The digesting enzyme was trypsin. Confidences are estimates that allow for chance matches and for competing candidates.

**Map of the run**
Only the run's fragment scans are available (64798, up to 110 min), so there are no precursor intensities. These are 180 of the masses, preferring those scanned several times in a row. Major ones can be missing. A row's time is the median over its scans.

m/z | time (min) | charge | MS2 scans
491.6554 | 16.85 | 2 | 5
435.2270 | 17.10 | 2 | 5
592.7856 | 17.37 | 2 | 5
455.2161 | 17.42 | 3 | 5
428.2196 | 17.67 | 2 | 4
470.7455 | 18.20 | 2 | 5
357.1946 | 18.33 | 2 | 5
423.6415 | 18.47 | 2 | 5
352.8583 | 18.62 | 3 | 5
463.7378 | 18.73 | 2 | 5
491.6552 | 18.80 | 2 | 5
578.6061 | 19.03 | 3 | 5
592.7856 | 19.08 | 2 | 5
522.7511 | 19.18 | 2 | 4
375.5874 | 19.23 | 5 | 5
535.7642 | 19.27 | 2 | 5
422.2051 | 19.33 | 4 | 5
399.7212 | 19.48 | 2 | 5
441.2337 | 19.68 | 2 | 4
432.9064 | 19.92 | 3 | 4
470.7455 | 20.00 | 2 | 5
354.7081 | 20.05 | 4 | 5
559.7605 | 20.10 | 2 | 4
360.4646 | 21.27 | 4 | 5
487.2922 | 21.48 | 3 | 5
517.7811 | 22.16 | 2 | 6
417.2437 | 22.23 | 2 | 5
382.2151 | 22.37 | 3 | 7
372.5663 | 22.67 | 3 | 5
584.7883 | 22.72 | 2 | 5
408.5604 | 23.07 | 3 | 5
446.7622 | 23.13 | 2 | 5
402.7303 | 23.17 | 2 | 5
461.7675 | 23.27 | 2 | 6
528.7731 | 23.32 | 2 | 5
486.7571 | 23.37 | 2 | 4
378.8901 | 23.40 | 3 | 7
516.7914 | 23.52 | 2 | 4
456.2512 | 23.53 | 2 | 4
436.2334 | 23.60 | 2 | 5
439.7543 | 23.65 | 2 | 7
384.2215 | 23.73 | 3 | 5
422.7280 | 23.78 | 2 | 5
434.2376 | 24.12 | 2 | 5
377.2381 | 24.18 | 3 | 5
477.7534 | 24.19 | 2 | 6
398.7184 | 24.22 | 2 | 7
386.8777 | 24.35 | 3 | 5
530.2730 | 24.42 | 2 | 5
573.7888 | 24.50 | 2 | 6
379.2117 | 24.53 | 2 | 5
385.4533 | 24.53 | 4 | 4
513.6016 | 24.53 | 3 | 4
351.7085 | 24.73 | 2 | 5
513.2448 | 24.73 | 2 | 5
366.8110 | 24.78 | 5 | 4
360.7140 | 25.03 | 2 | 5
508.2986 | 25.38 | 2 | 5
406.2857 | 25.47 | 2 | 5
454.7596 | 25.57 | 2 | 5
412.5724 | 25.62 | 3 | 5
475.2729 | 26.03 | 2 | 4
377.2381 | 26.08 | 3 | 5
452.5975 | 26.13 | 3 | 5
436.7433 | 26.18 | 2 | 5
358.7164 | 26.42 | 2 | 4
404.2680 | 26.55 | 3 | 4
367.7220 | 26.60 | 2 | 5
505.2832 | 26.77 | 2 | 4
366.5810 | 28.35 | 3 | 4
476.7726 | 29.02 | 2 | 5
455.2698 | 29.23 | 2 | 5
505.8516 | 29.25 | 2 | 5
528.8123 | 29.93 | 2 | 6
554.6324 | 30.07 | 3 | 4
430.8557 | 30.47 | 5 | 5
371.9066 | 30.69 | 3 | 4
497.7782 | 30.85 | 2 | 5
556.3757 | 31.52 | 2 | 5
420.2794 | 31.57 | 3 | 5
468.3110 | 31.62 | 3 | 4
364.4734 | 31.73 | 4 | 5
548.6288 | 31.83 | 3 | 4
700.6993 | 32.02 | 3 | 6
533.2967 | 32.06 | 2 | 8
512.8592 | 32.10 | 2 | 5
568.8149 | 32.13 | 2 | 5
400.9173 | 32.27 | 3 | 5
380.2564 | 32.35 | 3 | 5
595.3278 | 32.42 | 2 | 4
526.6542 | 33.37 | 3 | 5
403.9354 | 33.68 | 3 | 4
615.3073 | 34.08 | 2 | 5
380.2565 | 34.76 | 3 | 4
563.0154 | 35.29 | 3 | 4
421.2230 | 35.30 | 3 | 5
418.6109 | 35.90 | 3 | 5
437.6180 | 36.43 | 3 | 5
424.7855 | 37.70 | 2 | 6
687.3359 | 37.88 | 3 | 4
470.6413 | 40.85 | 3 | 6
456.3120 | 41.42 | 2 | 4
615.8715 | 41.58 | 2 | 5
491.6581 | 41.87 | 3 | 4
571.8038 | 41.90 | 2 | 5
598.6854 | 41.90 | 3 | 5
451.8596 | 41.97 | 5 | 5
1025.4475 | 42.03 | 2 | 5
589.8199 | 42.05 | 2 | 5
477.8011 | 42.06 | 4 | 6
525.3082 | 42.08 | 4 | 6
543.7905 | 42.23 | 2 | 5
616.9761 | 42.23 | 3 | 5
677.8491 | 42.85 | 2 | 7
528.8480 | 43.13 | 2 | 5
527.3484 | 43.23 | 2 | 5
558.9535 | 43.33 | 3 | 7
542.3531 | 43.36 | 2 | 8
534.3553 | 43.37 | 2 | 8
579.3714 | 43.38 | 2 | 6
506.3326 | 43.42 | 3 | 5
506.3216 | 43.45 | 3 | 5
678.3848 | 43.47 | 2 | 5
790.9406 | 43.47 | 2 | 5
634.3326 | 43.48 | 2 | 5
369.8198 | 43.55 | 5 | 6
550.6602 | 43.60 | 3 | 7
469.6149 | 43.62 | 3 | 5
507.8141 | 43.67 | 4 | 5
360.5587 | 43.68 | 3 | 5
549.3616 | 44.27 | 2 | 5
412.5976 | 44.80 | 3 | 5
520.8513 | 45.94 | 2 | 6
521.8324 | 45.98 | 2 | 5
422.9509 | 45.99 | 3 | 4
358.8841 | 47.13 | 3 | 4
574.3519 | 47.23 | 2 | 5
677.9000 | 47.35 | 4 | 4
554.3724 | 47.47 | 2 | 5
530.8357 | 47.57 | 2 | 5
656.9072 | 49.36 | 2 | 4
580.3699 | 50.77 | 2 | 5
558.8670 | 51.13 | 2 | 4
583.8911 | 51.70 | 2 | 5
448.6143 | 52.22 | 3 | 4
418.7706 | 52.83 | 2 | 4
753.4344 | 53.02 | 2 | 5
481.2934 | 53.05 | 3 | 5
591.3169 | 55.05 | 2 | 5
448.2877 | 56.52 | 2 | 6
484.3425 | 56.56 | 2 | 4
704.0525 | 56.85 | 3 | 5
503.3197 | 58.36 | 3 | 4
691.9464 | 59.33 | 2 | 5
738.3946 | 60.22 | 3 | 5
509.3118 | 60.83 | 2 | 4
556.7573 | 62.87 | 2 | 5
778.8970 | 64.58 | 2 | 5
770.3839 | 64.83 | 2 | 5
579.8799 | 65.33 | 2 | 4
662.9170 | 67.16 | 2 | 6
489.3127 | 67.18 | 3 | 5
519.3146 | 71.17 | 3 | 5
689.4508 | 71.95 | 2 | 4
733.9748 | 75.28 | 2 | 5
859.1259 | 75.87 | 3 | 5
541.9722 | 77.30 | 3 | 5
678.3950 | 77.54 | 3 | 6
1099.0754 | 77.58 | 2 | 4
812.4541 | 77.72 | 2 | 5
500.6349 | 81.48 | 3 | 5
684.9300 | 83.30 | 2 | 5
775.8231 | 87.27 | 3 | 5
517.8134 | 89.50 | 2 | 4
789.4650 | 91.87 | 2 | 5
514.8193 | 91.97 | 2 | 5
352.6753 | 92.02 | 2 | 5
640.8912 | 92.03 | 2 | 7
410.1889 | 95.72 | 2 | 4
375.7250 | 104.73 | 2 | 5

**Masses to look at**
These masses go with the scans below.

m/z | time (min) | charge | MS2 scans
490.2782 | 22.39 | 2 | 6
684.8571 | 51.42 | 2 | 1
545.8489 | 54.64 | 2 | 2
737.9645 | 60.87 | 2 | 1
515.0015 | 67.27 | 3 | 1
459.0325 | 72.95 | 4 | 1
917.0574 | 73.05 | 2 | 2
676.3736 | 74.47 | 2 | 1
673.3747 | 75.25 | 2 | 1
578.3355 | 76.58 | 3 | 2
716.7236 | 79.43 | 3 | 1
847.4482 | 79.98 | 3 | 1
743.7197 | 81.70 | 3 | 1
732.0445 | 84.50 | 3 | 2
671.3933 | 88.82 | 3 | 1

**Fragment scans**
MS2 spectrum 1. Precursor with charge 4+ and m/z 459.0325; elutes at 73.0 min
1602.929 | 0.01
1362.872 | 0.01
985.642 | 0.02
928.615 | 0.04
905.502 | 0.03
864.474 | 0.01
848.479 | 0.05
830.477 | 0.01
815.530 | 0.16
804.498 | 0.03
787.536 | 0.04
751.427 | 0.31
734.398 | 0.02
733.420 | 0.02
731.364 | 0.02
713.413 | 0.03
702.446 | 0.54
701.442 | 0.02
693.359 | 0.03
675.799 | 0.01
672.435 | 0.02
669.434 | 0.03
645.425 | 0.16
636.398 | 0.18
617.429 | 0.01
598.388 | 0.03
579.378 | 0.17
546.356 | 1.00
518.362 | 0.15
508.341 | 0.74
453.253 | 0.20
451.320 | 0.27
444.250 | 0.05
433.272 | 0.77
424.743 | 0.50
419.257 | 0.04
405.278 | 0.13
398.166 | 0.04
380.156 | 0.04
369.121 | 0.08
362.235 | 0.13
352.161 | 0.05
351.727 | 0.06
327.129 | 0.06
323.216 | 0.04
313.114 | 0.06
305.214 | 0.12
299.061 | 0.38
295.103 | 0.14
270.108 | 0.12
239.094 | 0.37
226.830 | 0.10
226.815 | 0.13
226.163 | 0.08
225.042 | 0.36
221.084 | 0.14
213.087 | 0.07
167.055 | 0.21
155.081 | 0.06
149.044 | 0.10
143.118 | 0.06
Peptide: [TMTpro]-GAIVGIIGPN[Deamidated]GAGK[TMTpro] (99%)
Explained peaks: 546.36 is b3; 433.27 is b2; 508.34 is y2; 702.45 is b5; 424.74 is y6++; 751.43 is y5; 451.32 is y1; 453.25 is y7++; 636.40 is y4; 579.38 is y3; 815.53 is b6; 645.43 is b4; 518.36 is a3; 405.28 is a2; 362.24 is b1; 270.11 is internal GPN[Deamidated]; 305.21 is whole tag; 226.16 is y1++; 213.09 is internal PN[Deamidated]; 155.08 is internal GP; 327.13 is internal GPN[Deamidated]G; 848.48 is y6; 398.17 is internal PN[Deamidated]GAG; 928.62 is b7; 787.54 is a6; 905.50 is y7; 734.40 is y5-NH3; 985.64 is b8; 617.43 is a4

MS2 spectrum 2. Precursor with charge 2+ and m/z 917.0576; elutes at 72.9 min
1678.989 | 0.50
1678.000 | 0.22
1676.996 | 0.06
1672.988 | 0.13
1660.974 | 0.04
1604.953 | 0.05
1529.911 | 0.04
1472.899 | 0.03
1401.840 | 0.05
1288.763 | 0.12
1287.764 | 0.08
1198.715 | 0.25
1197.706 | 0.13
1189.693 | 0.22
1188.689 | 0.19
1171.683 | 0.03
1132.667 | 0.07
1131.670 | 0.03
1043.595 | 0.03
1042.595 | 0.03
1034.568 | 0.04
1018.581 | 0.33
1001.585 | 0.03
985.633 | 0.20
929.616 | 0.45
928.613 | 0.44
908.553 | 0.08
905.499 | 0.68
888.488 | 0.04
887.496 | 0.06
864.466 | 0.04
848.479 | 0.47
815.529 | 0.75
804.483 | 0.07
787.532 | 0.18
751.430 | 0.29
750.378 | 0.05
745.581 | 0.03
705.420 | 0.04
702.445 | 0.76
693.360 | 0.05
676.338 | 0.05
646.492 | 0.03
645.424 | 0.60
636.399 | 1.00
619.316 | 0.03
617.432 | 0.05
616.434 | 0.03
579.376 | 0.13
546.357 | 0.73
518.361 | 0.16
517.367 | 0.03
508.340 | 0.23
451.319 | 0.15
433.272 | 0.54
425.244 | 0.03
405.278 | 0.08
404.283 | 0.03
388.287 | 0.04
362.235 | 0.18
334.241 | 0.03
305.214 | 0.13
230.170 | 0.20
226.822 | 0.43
Same neutral mass as scan 1, in a different charge state and at about the same time. Recurring here: that scan's b8, y1, y2, y3, y4, y5, y6 and y7.
Peptide: [TMTpro]-GAIVGIIGPN[Deamidated]GAGK[TMTpro] (99%)
Explained peaks: 636.40 is y4; 702.45 is b5; 815.53 is b6; 546.36 is b3; 905.50 is y7; 645.42 is b4; 433.27 is b2; 848.48 is y6; 929.62 is b7 isotope; 928.61 is b7; 1018.58 is y8; 751.43 is y5; 508.34 is y2; 1189.69 is y10 isotope; 985.63 is b8; 1188.69 is y10; 362.24 is b1; 787.53 is a6; 518.36 is a3; 451.32 is y1; 305.21 is whole tag; 579.38 is y3; 1197.71 is b10; 1288.76 is y11 isotope; 405.28 is a2; 1287.76 is y11; 617.43 is a4; 1131.67 is y9; 334.24 is a1

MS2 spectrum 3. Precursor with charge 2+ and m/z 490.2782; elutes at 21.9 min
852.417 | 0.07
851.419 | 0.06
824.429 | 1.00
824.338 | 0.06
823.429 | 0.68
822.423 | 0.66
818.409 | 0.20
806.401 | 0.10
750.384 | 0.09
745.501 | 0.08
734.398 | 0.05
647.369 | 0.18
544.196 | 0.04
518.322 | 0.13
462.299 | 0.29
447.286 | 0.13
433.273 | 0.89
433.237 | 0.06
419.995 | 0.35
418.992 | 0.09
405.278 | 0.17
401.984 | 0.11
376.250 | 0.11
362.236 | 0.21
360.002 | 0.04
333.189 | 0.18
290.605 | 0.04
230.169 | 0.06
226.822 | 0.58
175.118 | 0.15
Peptide: [TMTpro]-AAAESAR (80%)
Explained peaks: 333.19 is y3; 647.37 is b4; 175.12 is y1; 447.29 is b2; 518.32 is b3; 376.25 is b1; 734.40 is b5

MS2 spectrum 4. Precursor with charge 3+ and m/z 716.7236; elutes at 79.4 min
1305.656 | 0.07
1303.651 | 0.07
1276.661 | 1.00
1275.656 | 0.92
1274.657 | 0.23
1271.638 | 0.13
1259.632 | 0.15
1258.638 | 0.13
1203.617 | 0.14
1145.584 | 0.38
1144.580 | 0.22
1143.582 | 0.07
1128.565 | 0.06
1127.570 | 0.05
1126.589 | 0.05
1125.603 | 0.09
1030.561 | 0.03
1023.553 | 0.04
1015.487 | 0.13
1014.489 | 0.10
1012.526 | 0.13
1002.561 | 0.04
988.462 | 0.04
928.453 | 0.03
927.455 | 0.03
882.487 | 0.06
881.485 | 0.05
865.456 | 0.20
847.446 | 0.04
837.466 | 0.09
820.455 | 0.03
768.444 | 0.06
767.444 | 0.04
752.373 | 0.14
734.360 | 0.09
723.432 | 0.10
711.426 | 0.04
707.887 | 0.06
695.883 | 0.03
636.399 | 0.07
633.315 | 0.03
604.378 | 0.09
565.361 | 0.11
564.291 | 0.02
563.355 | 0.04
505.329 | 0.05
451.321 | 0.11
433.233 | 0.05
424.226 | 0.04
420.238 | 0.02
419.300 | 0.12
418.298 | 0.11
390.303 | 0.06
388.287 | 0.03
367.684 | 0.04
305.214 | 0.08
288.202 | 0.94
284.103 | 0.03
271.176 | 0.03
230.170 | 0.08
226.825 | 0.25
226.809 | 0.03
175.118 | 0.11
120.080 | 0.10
Peptide: [TMTpro]-DGSSTIFLWNSANK[TMTpro] (99%)
Explained peaks: 865.46 is b6; 752.37 is b5; 1012.53 is b7; 565.36 is y2; 451.32 is y1; 120.08 is immonium F; 723.43 is y4; 734.36 is b5-H2O; 837.47 is y5; 1125.60 is b8; 305.21 is whole tag; 636.40 is y3; 847.45 is b6-H2O; 1023.55 is y6; 633.32 is b4-H2O; 820.46 is y5-NH3; 420.24 is b1; 564.29 is b3

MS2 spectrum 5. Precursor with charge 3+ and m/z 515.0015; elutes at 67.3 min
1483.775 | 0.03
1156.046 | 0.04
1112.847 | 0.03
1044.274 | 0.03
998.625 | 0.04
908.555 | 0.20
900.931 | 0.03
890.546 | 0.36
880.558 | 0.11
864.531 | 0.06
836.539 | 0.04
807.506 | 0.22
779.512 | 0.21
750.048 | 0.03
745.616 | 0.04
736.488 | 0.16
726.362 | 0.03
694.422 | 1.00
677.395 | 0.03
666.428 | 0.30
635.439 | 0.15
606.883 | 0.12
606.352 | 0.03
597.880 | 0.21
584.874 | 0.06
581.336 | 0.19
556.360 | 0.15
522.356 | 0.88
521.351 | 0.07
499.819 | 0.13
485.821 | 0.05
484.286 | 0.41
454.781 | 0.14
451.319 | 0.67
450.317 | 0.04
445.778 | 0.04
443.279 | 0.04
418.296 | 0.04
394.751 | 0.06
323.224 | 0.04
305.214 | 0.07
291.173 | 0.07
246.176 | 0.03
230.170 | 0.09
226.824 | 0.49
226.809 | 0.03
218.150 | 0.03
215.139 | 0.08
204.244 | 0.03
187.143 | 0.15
Peptide: RVVEPLITLAK[TMTpro] (99%)
Explained peaks: 694.42 is b6; 522.36 is y2; 451.32 is y1; 484.29 is b4; 890.55 is b8-H2O; 666.43 is a6; 807.51 is b7; 779.51 is a7; 908.56 is b8; 581.34 is b5; 736.49 is y4; 635.44 is y3; 187.14 is internal IT-CO; 454.78 is b8++; 880.56 is a8; 215.14 is internal IT; 291.17 is b5++; 305.21 is whole tag; 521.35 is y7-H2O++; 445.78 is b8-H2O++; 677.40 is b6-NH3

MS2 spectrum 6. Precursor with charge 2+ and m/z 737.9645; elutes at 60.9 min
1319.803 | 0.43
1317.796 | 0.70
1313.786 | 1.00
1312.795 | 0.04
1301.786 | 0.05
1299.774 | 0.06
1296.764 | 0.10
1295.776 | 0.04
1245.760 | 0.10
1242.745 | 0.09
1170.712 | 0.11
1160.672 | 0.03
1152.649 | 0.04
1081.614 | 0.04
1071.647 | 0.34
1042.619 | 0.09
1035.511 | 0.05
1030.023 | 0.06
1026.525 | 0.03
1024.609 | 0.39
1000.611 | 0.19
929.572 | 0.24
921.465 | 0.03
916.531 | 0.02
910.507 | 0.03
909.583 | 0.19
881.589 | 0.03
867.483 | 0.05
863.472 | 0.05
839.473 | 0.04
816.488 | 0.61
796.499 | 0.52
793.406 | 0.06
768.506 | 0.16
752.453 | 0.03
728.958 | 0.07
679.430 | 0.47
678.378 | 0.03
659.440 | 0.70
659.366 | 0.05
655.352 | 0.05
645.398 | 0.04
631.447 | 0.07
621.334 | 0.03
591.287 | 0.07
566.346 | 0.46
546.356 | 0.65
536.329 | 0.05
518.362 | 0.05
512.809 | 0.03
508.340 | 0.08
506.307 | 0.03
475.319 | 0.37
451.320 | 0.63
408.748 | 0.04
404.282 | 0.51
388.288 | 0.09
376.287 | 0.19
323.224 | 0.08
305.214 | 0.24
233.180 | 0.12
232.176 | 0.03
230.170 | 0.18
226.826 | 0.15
Peptide: [TMTpro]-VAALHLDK[TMTpro] (99%)
Explained peaks: 659.44 is b4; 546.36 is b3; 451.32 is y1; 816.49 is y4; 796.50 is b5; 404.28 is b1; 679.43 is y3; 566.35 is y2; 1024.61 is b7; 475.32 is b2; 1071.65 is y7; 305.21 is whole tag; 929.57 is y5; 376.29 is a1; 909.58 is b6; 1000.61 is y6; 768.51 is a5; 631.45 is a4; 728.96 is precursor-H2O++; 536.33 is y7++; 518.36 is a3; 408.75 is y4++; 881.59 is a6; 512.81 is b7++

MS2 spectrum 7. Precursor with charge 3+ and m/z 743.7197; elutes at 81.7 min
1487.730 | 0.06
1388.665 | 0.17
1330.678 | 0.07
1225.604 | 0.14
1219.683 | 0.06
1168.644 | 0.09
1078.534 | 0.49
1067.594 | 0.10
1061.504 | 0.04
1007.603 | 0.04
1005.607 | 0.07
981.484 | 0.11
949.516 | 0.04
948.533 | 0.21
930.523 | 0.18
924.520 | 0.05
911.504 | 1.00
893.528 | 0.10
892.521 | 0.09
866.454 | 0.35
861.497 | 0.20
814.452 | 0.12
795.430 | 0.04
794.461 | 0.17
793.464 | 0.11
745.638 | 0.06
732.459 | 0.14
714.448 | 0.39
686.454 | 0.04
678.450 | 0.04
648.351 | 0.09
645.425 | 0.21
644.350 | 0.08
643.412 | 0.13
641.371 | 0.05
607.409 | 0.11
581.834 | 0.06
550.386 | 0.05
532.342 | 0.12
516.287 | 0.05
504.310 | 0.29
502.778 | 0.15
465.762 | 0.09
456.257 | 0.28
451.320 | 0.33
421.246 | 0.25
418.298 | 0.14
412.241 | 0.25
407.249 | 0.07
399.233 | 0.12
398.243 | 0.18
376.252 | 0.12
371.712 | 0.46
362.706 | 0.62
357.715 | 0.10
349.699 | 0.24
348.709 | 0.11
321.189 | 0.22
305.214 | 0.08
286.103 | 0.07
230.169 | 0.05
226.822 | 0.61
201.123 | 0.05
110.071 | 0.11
Peptide: [TMTpro]-AQHTVYFPDAFLTQMR (99%)
Explained peaks: 362.71 is b4-H2O++; 1078.53 is y9; 371.71 is b4++; 866.45 is y7; 504.31 is b2; 412.24 is b5-H2O++; 421.25 is b5++; 321.19 is b3++; 1388.67 is y11; 502.78 is b6++; 1225.60 is y10; 376.25 is b1; 981.48 is y8; 110.07 is immonium H; 648.35 is y5; 305.21 is whole tag; 1487.73 is y12; 641.37 is b3; 1061.50 is y9-NH3

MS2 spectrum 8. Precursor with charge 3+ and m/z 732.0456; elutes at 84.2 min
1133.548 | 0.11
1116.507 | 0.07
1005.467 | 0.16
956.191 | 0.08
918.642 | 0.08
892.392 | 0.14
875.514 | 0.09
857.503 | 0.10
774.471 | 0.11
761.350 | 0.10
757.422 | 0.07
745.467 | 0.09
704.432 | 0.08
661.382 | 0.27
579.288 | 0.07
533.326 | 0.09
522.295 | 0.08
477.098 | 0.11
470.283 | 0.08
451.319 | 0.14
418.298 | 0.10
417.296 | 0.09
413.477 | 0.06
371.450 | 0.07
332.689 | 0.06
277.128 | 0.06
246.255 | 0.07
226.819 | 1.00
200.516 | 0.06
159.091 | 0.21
Peptide: [TMTpro]-LDQLTWQLMQNEQSR (99%)
Explained peaks: 661.38 is b3; 159.09 is immonium W; 1005.47 is y8; 892.39 is y7; 774.47 is b4; 1133.55 is y9; 418.30 is b1; 761.35 is y6; 857.50 is b5-H2O; 533.33 is b2; 875.51 is b5; 1116.51 is y9-NH3

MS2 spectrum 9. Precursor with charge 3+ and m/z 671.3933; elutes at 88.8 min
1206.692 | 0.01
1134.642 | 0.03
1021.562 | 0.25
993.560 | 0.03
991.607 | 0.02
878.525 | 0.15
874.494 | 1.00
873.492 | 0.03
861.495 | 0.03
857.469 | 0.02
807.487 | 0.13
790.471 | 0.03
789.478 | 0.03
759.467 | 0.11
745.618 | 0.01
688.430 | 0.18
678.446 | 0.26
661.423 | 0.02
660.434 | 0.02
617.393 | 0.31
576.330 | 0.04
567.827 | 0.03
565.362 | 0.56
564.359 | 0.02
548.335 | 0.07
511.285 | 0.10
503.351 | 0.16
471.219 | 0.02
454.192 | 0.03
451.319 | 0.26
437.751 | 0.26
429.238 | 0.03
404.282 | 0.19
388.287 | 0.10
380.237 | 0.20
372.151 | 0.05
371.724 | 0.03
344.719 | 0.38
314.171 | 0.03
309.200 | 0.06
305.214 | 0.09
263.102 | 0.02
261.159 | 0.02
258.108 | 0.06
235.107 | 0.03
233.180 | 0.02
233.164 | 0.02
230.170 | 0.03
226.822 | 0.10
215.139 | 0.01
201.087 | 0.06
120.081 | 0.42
Peptide: [TMTpro]-VVNAADFLAELNK[TMTpro] (99%)
Explained peaks: 874.49 is b6; 565.36 is y2; 120.08 is immonium F; 617.39 is b3; 678.45 is y3; 451.32 is y1; 1021.56 is b7; 404.28 is b1; 688.43 is b4; 503.35 is b2; 878.53 is y5; 807.49 is y4; 759.47 is b5; 305.21 is whole tag; 548.34 is y2-NH3; 258.11 is internal AAD; 201.09 is internal AE; 372.15 is internal NAAD; 235.11 is internal DF-CO; 314.17 is internal LAE; 789.48 is y4-H2O; 1134.64 is b8; 861.50 is y5-NH3; 661.42 is y3-NH3; 991.61 is y6; 263.10 is internal DF; 233.16 is internal FL-CO; 261.16 is internal FL; 857.47 is b6-NH3; 660.43 is y3-H2O

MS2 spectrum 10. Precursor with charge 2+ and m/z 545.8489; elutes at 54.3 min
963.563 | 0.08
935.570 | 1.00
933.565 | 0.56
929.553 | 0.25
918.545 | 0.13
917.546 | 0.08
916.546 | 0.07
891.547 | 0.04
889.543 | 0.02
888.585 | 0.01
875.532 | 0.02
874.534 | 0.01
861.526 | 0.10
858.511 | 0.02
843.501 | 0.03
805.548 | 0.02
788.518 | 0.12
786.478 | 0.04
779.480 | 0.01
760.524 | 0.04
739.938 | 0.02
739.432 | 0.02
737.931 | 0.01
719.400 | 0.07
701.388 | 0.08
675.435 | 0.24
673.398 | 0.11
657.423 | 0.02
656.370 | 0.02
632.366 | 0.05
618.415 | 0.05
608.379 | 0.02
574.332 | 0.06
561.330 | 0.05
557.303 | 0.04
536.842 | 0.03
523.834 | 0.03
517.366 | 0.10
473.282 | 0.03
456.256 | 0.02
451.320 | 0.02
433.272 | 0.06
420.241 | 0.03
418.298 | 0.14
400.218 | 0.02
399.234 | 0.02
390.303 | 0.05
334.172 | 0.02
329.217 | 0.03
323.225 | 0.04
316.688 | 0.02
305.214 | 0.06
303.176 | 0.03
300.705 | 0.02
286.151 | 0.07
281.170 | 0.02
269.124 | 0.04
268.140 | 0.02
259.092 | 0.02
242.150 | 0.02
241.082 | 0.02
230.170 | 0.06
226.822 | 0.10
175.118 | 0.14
Peptide: [TMTpro]-LVTGLQR (99%)
Explained peaks: 675.44 is b4; 175.12 is y1; 418.30 is b1; 788.52 is b5; 673.40 is y6; 517.37 is b2; 286.15 is y2-NH3; 305.21 is whole tag; 574.33 is y5; 390.30 is a1; 618.42 is b3; 760.52 is a5; 557.30 is y5-NH3; 473.28 is y4; 303.18 is y2; 536.84 is precursor-H2O++; 400.22 is internal TGLQ; 657.42 is b4-H2O; 656.37 is y6-NH3; 456.26 is y4-NH3; 399.23 is y3-NH3

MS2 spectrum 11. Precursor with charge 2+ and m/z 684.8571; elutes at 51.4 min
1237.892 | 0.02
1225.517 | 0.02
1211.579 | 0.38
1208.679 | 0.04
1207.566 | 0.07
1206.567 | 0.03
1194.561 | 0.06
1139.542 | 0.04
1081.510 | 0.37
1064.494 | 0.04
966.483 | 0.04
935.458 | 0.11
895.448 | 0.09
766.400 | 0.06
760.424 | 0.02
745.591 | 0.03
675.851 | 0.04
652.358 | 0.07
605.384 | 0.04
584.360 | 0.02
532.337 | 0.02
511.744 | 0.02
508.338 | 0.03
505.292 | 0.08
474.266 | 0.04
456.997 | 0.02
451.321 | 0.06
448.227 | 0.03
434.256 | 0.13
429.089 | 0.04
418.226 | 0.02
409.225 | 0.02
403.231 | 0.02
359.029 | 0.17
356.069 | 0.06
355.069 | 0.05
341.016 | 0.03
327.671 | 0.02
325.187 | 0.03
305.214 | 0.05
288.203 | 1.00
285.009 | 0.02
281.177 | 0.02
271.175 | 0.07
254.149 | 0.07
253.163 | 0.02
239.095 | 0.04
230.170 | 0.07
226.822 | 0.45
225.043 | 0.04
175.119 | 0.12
Peptide: [TMTpro]-EAFNEADIR (99%)
Explained peaks: 288.20 is y2; 1081.51 is b7; 434.26 is b1; 175.12 is y1; 935.46 is y8; 895.45 is b5; 505.29 is b2; 271.18 is y2-NH3; 652.36 is b3; 766.40 is b4; 305.21 is whole tag; 966.48 is b6; 675.85 is precursor-H2O++; 474.27 is y4; 403.23 is y3

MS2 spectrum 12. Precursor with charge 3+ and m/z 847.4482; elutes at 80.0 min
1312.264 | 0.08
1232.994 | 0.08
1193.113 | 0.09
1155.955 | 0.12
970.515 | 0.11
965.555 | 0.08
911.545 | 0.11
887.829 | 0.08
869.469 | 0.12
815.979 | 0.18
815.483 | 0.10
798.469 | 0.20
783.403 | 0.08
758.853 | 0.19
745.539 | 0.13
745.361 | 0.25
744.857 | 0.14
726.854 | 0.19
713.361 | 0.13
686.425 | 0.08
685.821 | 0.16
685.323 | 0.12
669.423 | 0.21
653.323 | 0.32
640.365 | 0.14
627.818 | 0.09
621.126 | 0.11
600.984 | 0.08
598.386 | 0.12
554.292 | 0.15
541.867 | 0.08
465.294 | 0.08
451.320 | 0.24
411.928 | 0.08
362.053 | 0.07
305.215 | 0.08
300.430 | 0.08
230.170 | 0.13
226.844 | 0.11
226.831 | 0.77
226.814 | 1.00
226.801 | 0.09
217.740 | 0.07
Peptide: [TMTpro]-ATYTQTHM[Oxidation]DFIIEAFK[TMTpro] (99%)
Explained peaks: 451.32 is y1; 669.42 is y3; 798.47 is y4; 758.85 is b10++; 685.82 is b9++ isotope; 554.29 is b7++; 640.37 is b3; 685.32 is b9++; 869.47 is b5; 598.39 is y2; 970.52 is b6; 911.55 is y5; 627.82 is b8++; 305.22 is whole tag

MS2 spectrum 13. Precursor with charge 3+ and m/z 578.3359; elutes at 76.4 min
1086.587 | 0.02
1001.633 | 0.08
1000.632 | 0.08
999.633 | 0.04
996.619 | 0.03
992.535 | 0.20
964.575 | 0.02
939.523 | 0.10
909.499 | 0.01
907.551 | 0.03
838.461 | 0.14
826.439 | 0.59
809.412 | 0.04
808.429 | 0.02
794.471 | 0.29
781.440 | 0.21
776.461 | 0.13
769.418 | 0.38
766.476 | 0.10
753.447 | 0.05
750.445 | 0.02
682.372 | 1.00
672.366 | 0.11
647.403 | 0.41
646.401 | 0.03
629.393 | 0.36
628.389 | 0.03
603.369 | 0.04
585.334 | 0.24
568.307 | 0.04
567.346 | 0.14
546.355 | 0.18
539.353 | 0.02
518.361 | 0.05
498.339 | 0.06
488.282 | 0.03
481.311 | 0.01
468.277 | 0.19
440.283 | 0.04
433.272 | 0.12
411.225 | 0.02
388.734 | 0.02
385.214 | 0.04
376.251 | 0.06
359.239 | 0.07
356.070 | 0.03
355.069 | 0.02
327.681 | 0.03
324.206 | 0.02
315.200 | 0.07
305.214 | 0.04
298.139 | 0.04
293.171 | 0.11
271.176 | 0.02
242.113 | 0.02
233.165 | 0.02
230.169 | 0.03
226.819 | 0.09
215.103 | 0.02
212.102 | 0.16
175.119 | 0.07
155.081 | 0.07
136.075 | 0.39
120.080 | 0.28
Peptide: [TMTpro]-AGLTFIGPSPEAIR (99%)
Explained peaks: 826.44 is y8; 647.40 is b4; 769.42 is y7; 629.39 is b4-H2O; 794.47 is b5; 120.08 is immonium F; 585.33 is y5; 546.36 is b3; 776.46 is b5-H2O; 433.27 is b2; 293.17 is y5++; 672.37 is y6; 766.48 is a5; 939.52 is y9; 155.08 is internal GP; 175.12 is y1; 359.24 is y3; 376.25 is b1; 518.36 is a3; 385.21 is y7++; 298.14 is internal PEA; 305.21 is whole tag; 568.31 is y5-NH3; 809.41 is y8-NH3; 488.28 is y4; 907.55 is b6; 327.68 is y6-H2O++; 808.43 is y8-H2O; 242.11 is internal GPS; 964.58 is b7; 411.23 is internal PEAI; 1086.59 is y10; 271.18 is y2-NH3

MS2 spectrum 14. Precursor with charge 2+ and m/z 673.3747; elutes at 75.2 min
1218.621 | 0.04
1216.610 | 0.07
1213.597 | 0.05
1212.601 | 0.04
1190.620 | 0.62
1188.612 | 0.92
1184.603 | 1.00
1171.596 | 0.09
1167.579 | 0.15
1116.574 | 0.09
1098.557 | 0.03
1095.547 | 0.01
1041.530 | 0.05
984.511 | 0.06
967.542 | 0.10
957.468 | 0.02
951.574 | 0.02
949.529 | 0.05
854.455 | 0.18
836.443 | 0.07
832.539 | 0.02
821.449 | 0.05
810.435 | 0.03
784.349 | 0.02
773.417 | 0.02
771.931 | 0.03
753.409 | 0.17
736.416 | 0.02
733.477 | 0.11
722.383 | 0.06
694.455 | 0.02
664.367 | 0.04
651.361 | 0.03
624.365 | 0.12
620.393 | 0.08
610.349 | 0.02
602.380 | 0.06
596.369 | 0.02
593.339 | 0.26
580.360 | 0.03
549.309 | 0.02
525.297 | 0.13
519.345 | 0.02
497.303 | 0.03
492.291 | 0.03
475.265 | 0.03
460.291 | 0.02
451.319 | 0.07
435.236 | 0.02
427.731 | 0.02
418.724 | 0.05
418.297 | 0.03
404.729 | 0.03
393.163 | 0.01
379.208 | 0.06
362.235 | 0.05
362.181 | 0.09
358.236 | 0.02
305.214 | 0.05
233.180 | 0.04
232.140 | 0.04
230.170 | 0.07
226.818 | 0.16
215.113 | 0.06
Peptide: [TMTpro]-GYVETLFGR (99%)
Explained peaks: 593.34 is y5; 854.46 is b5; 753.41 is b4; 525.30 is b2; 624.37 is b3; 967.54 is b6; 362.18 is y3-NH3; 836.44 is b5-H2O; 379.21 is y3; 984.51 is y8; 722.38 is y6; 215.11 is y2-NH3; 821.45 is y7; 362.24 is b1; 305.21 is whole tag; 949.53 is b6-H2O; 232.14 is y2; 664.37 is precursor-H2O++; 492.29 is y4; 497.30 is a2; 475.27 is y4-NH3; 596.37 is a3

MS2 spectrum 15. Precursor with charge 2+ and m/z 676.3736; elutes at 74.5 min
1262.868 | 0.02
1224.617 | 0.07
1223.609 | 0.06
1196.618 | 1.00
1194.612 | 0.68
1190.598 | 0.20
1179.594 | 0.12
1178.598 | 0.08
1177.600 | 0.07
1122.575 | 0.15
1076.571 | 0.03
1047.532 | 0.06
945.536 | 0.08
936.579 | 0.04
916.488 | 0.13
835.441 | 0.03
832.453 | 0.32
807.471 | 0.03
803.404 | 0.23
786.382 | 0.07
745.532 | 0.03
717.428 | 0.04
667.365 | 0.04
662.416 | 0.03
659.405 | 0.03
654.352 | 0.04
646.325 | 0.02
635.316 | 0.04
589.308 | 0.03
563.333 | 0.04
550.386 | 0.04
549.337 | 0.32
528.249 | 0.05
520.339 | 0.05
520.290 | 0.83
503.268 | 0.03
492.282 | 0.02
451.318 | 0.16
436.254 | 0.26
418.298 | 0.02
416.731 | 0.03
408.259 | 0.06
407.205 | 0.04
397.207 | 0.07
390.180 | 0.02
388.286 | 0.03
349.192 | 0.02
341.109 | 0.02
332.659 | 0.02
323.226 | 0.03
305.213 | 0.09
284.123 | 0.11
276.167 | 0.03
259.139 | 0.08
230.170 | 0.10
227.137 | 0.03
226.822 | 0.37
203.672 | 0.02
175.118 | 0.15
Peptide: [TMTpro]-MLPADLMTR (99%)
Explained peaks: 520.29 is y4; 832.45 is b5; 549.34 is b2; 436.25 is b1; 803.40 is y7; 175.12 is y1; 916.49 is y8; 284.12 is internal PAD; 305.21 is whole tag; 945.54 is b6; 259.14 is y2-NH3; 786.38 is y7-NH3; 397.21 is internal LPAD; 408.26 is a1; 528.25 is internal PADLM; 717.43 is b4; 407.21 is y3; 635.32 is y5; 667.37 is precursor-H2O++; 1076.57 is b7; 276.17 is y2; 503.27 is y4-NH3; 390.18 is y3-NH3

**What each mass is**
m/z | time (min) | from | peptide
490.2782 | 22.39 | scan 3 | [TMTpro]-AAAESAR (uncertain)
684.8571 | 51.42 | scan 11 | [TMTpro]-EAFNEADIR
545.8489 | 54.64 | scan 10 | [TMTpro]-LVTGLQR
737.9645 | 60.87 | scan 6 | [TMTpro]-VAALHLDK[TMTpro]
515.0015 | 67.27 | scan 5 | RVVEPLITLAK[TMTpro]
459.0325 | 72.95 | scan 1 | [TMTpro]-GAIVGIIGPN[Deamidated]GAGK[TMTpro]
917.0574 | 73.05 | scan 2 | [TMTpro]-GAIVGIIGPN[Deamidated]GAGK[TMTpro]
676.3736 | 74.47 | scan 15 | [TMTpro]-MLPADLMTR
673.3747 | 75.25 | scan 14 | [TMTpro]-GYVETLFGR
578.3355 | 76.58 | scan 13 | [TMTpro]-AGLTFIGPSPEAIR
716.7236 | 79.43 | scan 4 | [TMTpro]-DGSSTIFLWNSANK[TMTpro]
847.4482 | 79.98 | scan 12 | [TMTpro]-ATYTQTHM[Oxidation]DFIIEAFK[TMTpro]
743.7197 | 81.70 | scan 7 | [TMTpro]-AQHTVYFPDAFLTQMR
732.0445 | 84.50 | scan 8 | [TMTpro]-LDQLTWQLMQNEQSR
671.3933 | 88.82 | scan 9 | [TMTpro]-VVNAADFLAELNK[TMTpro]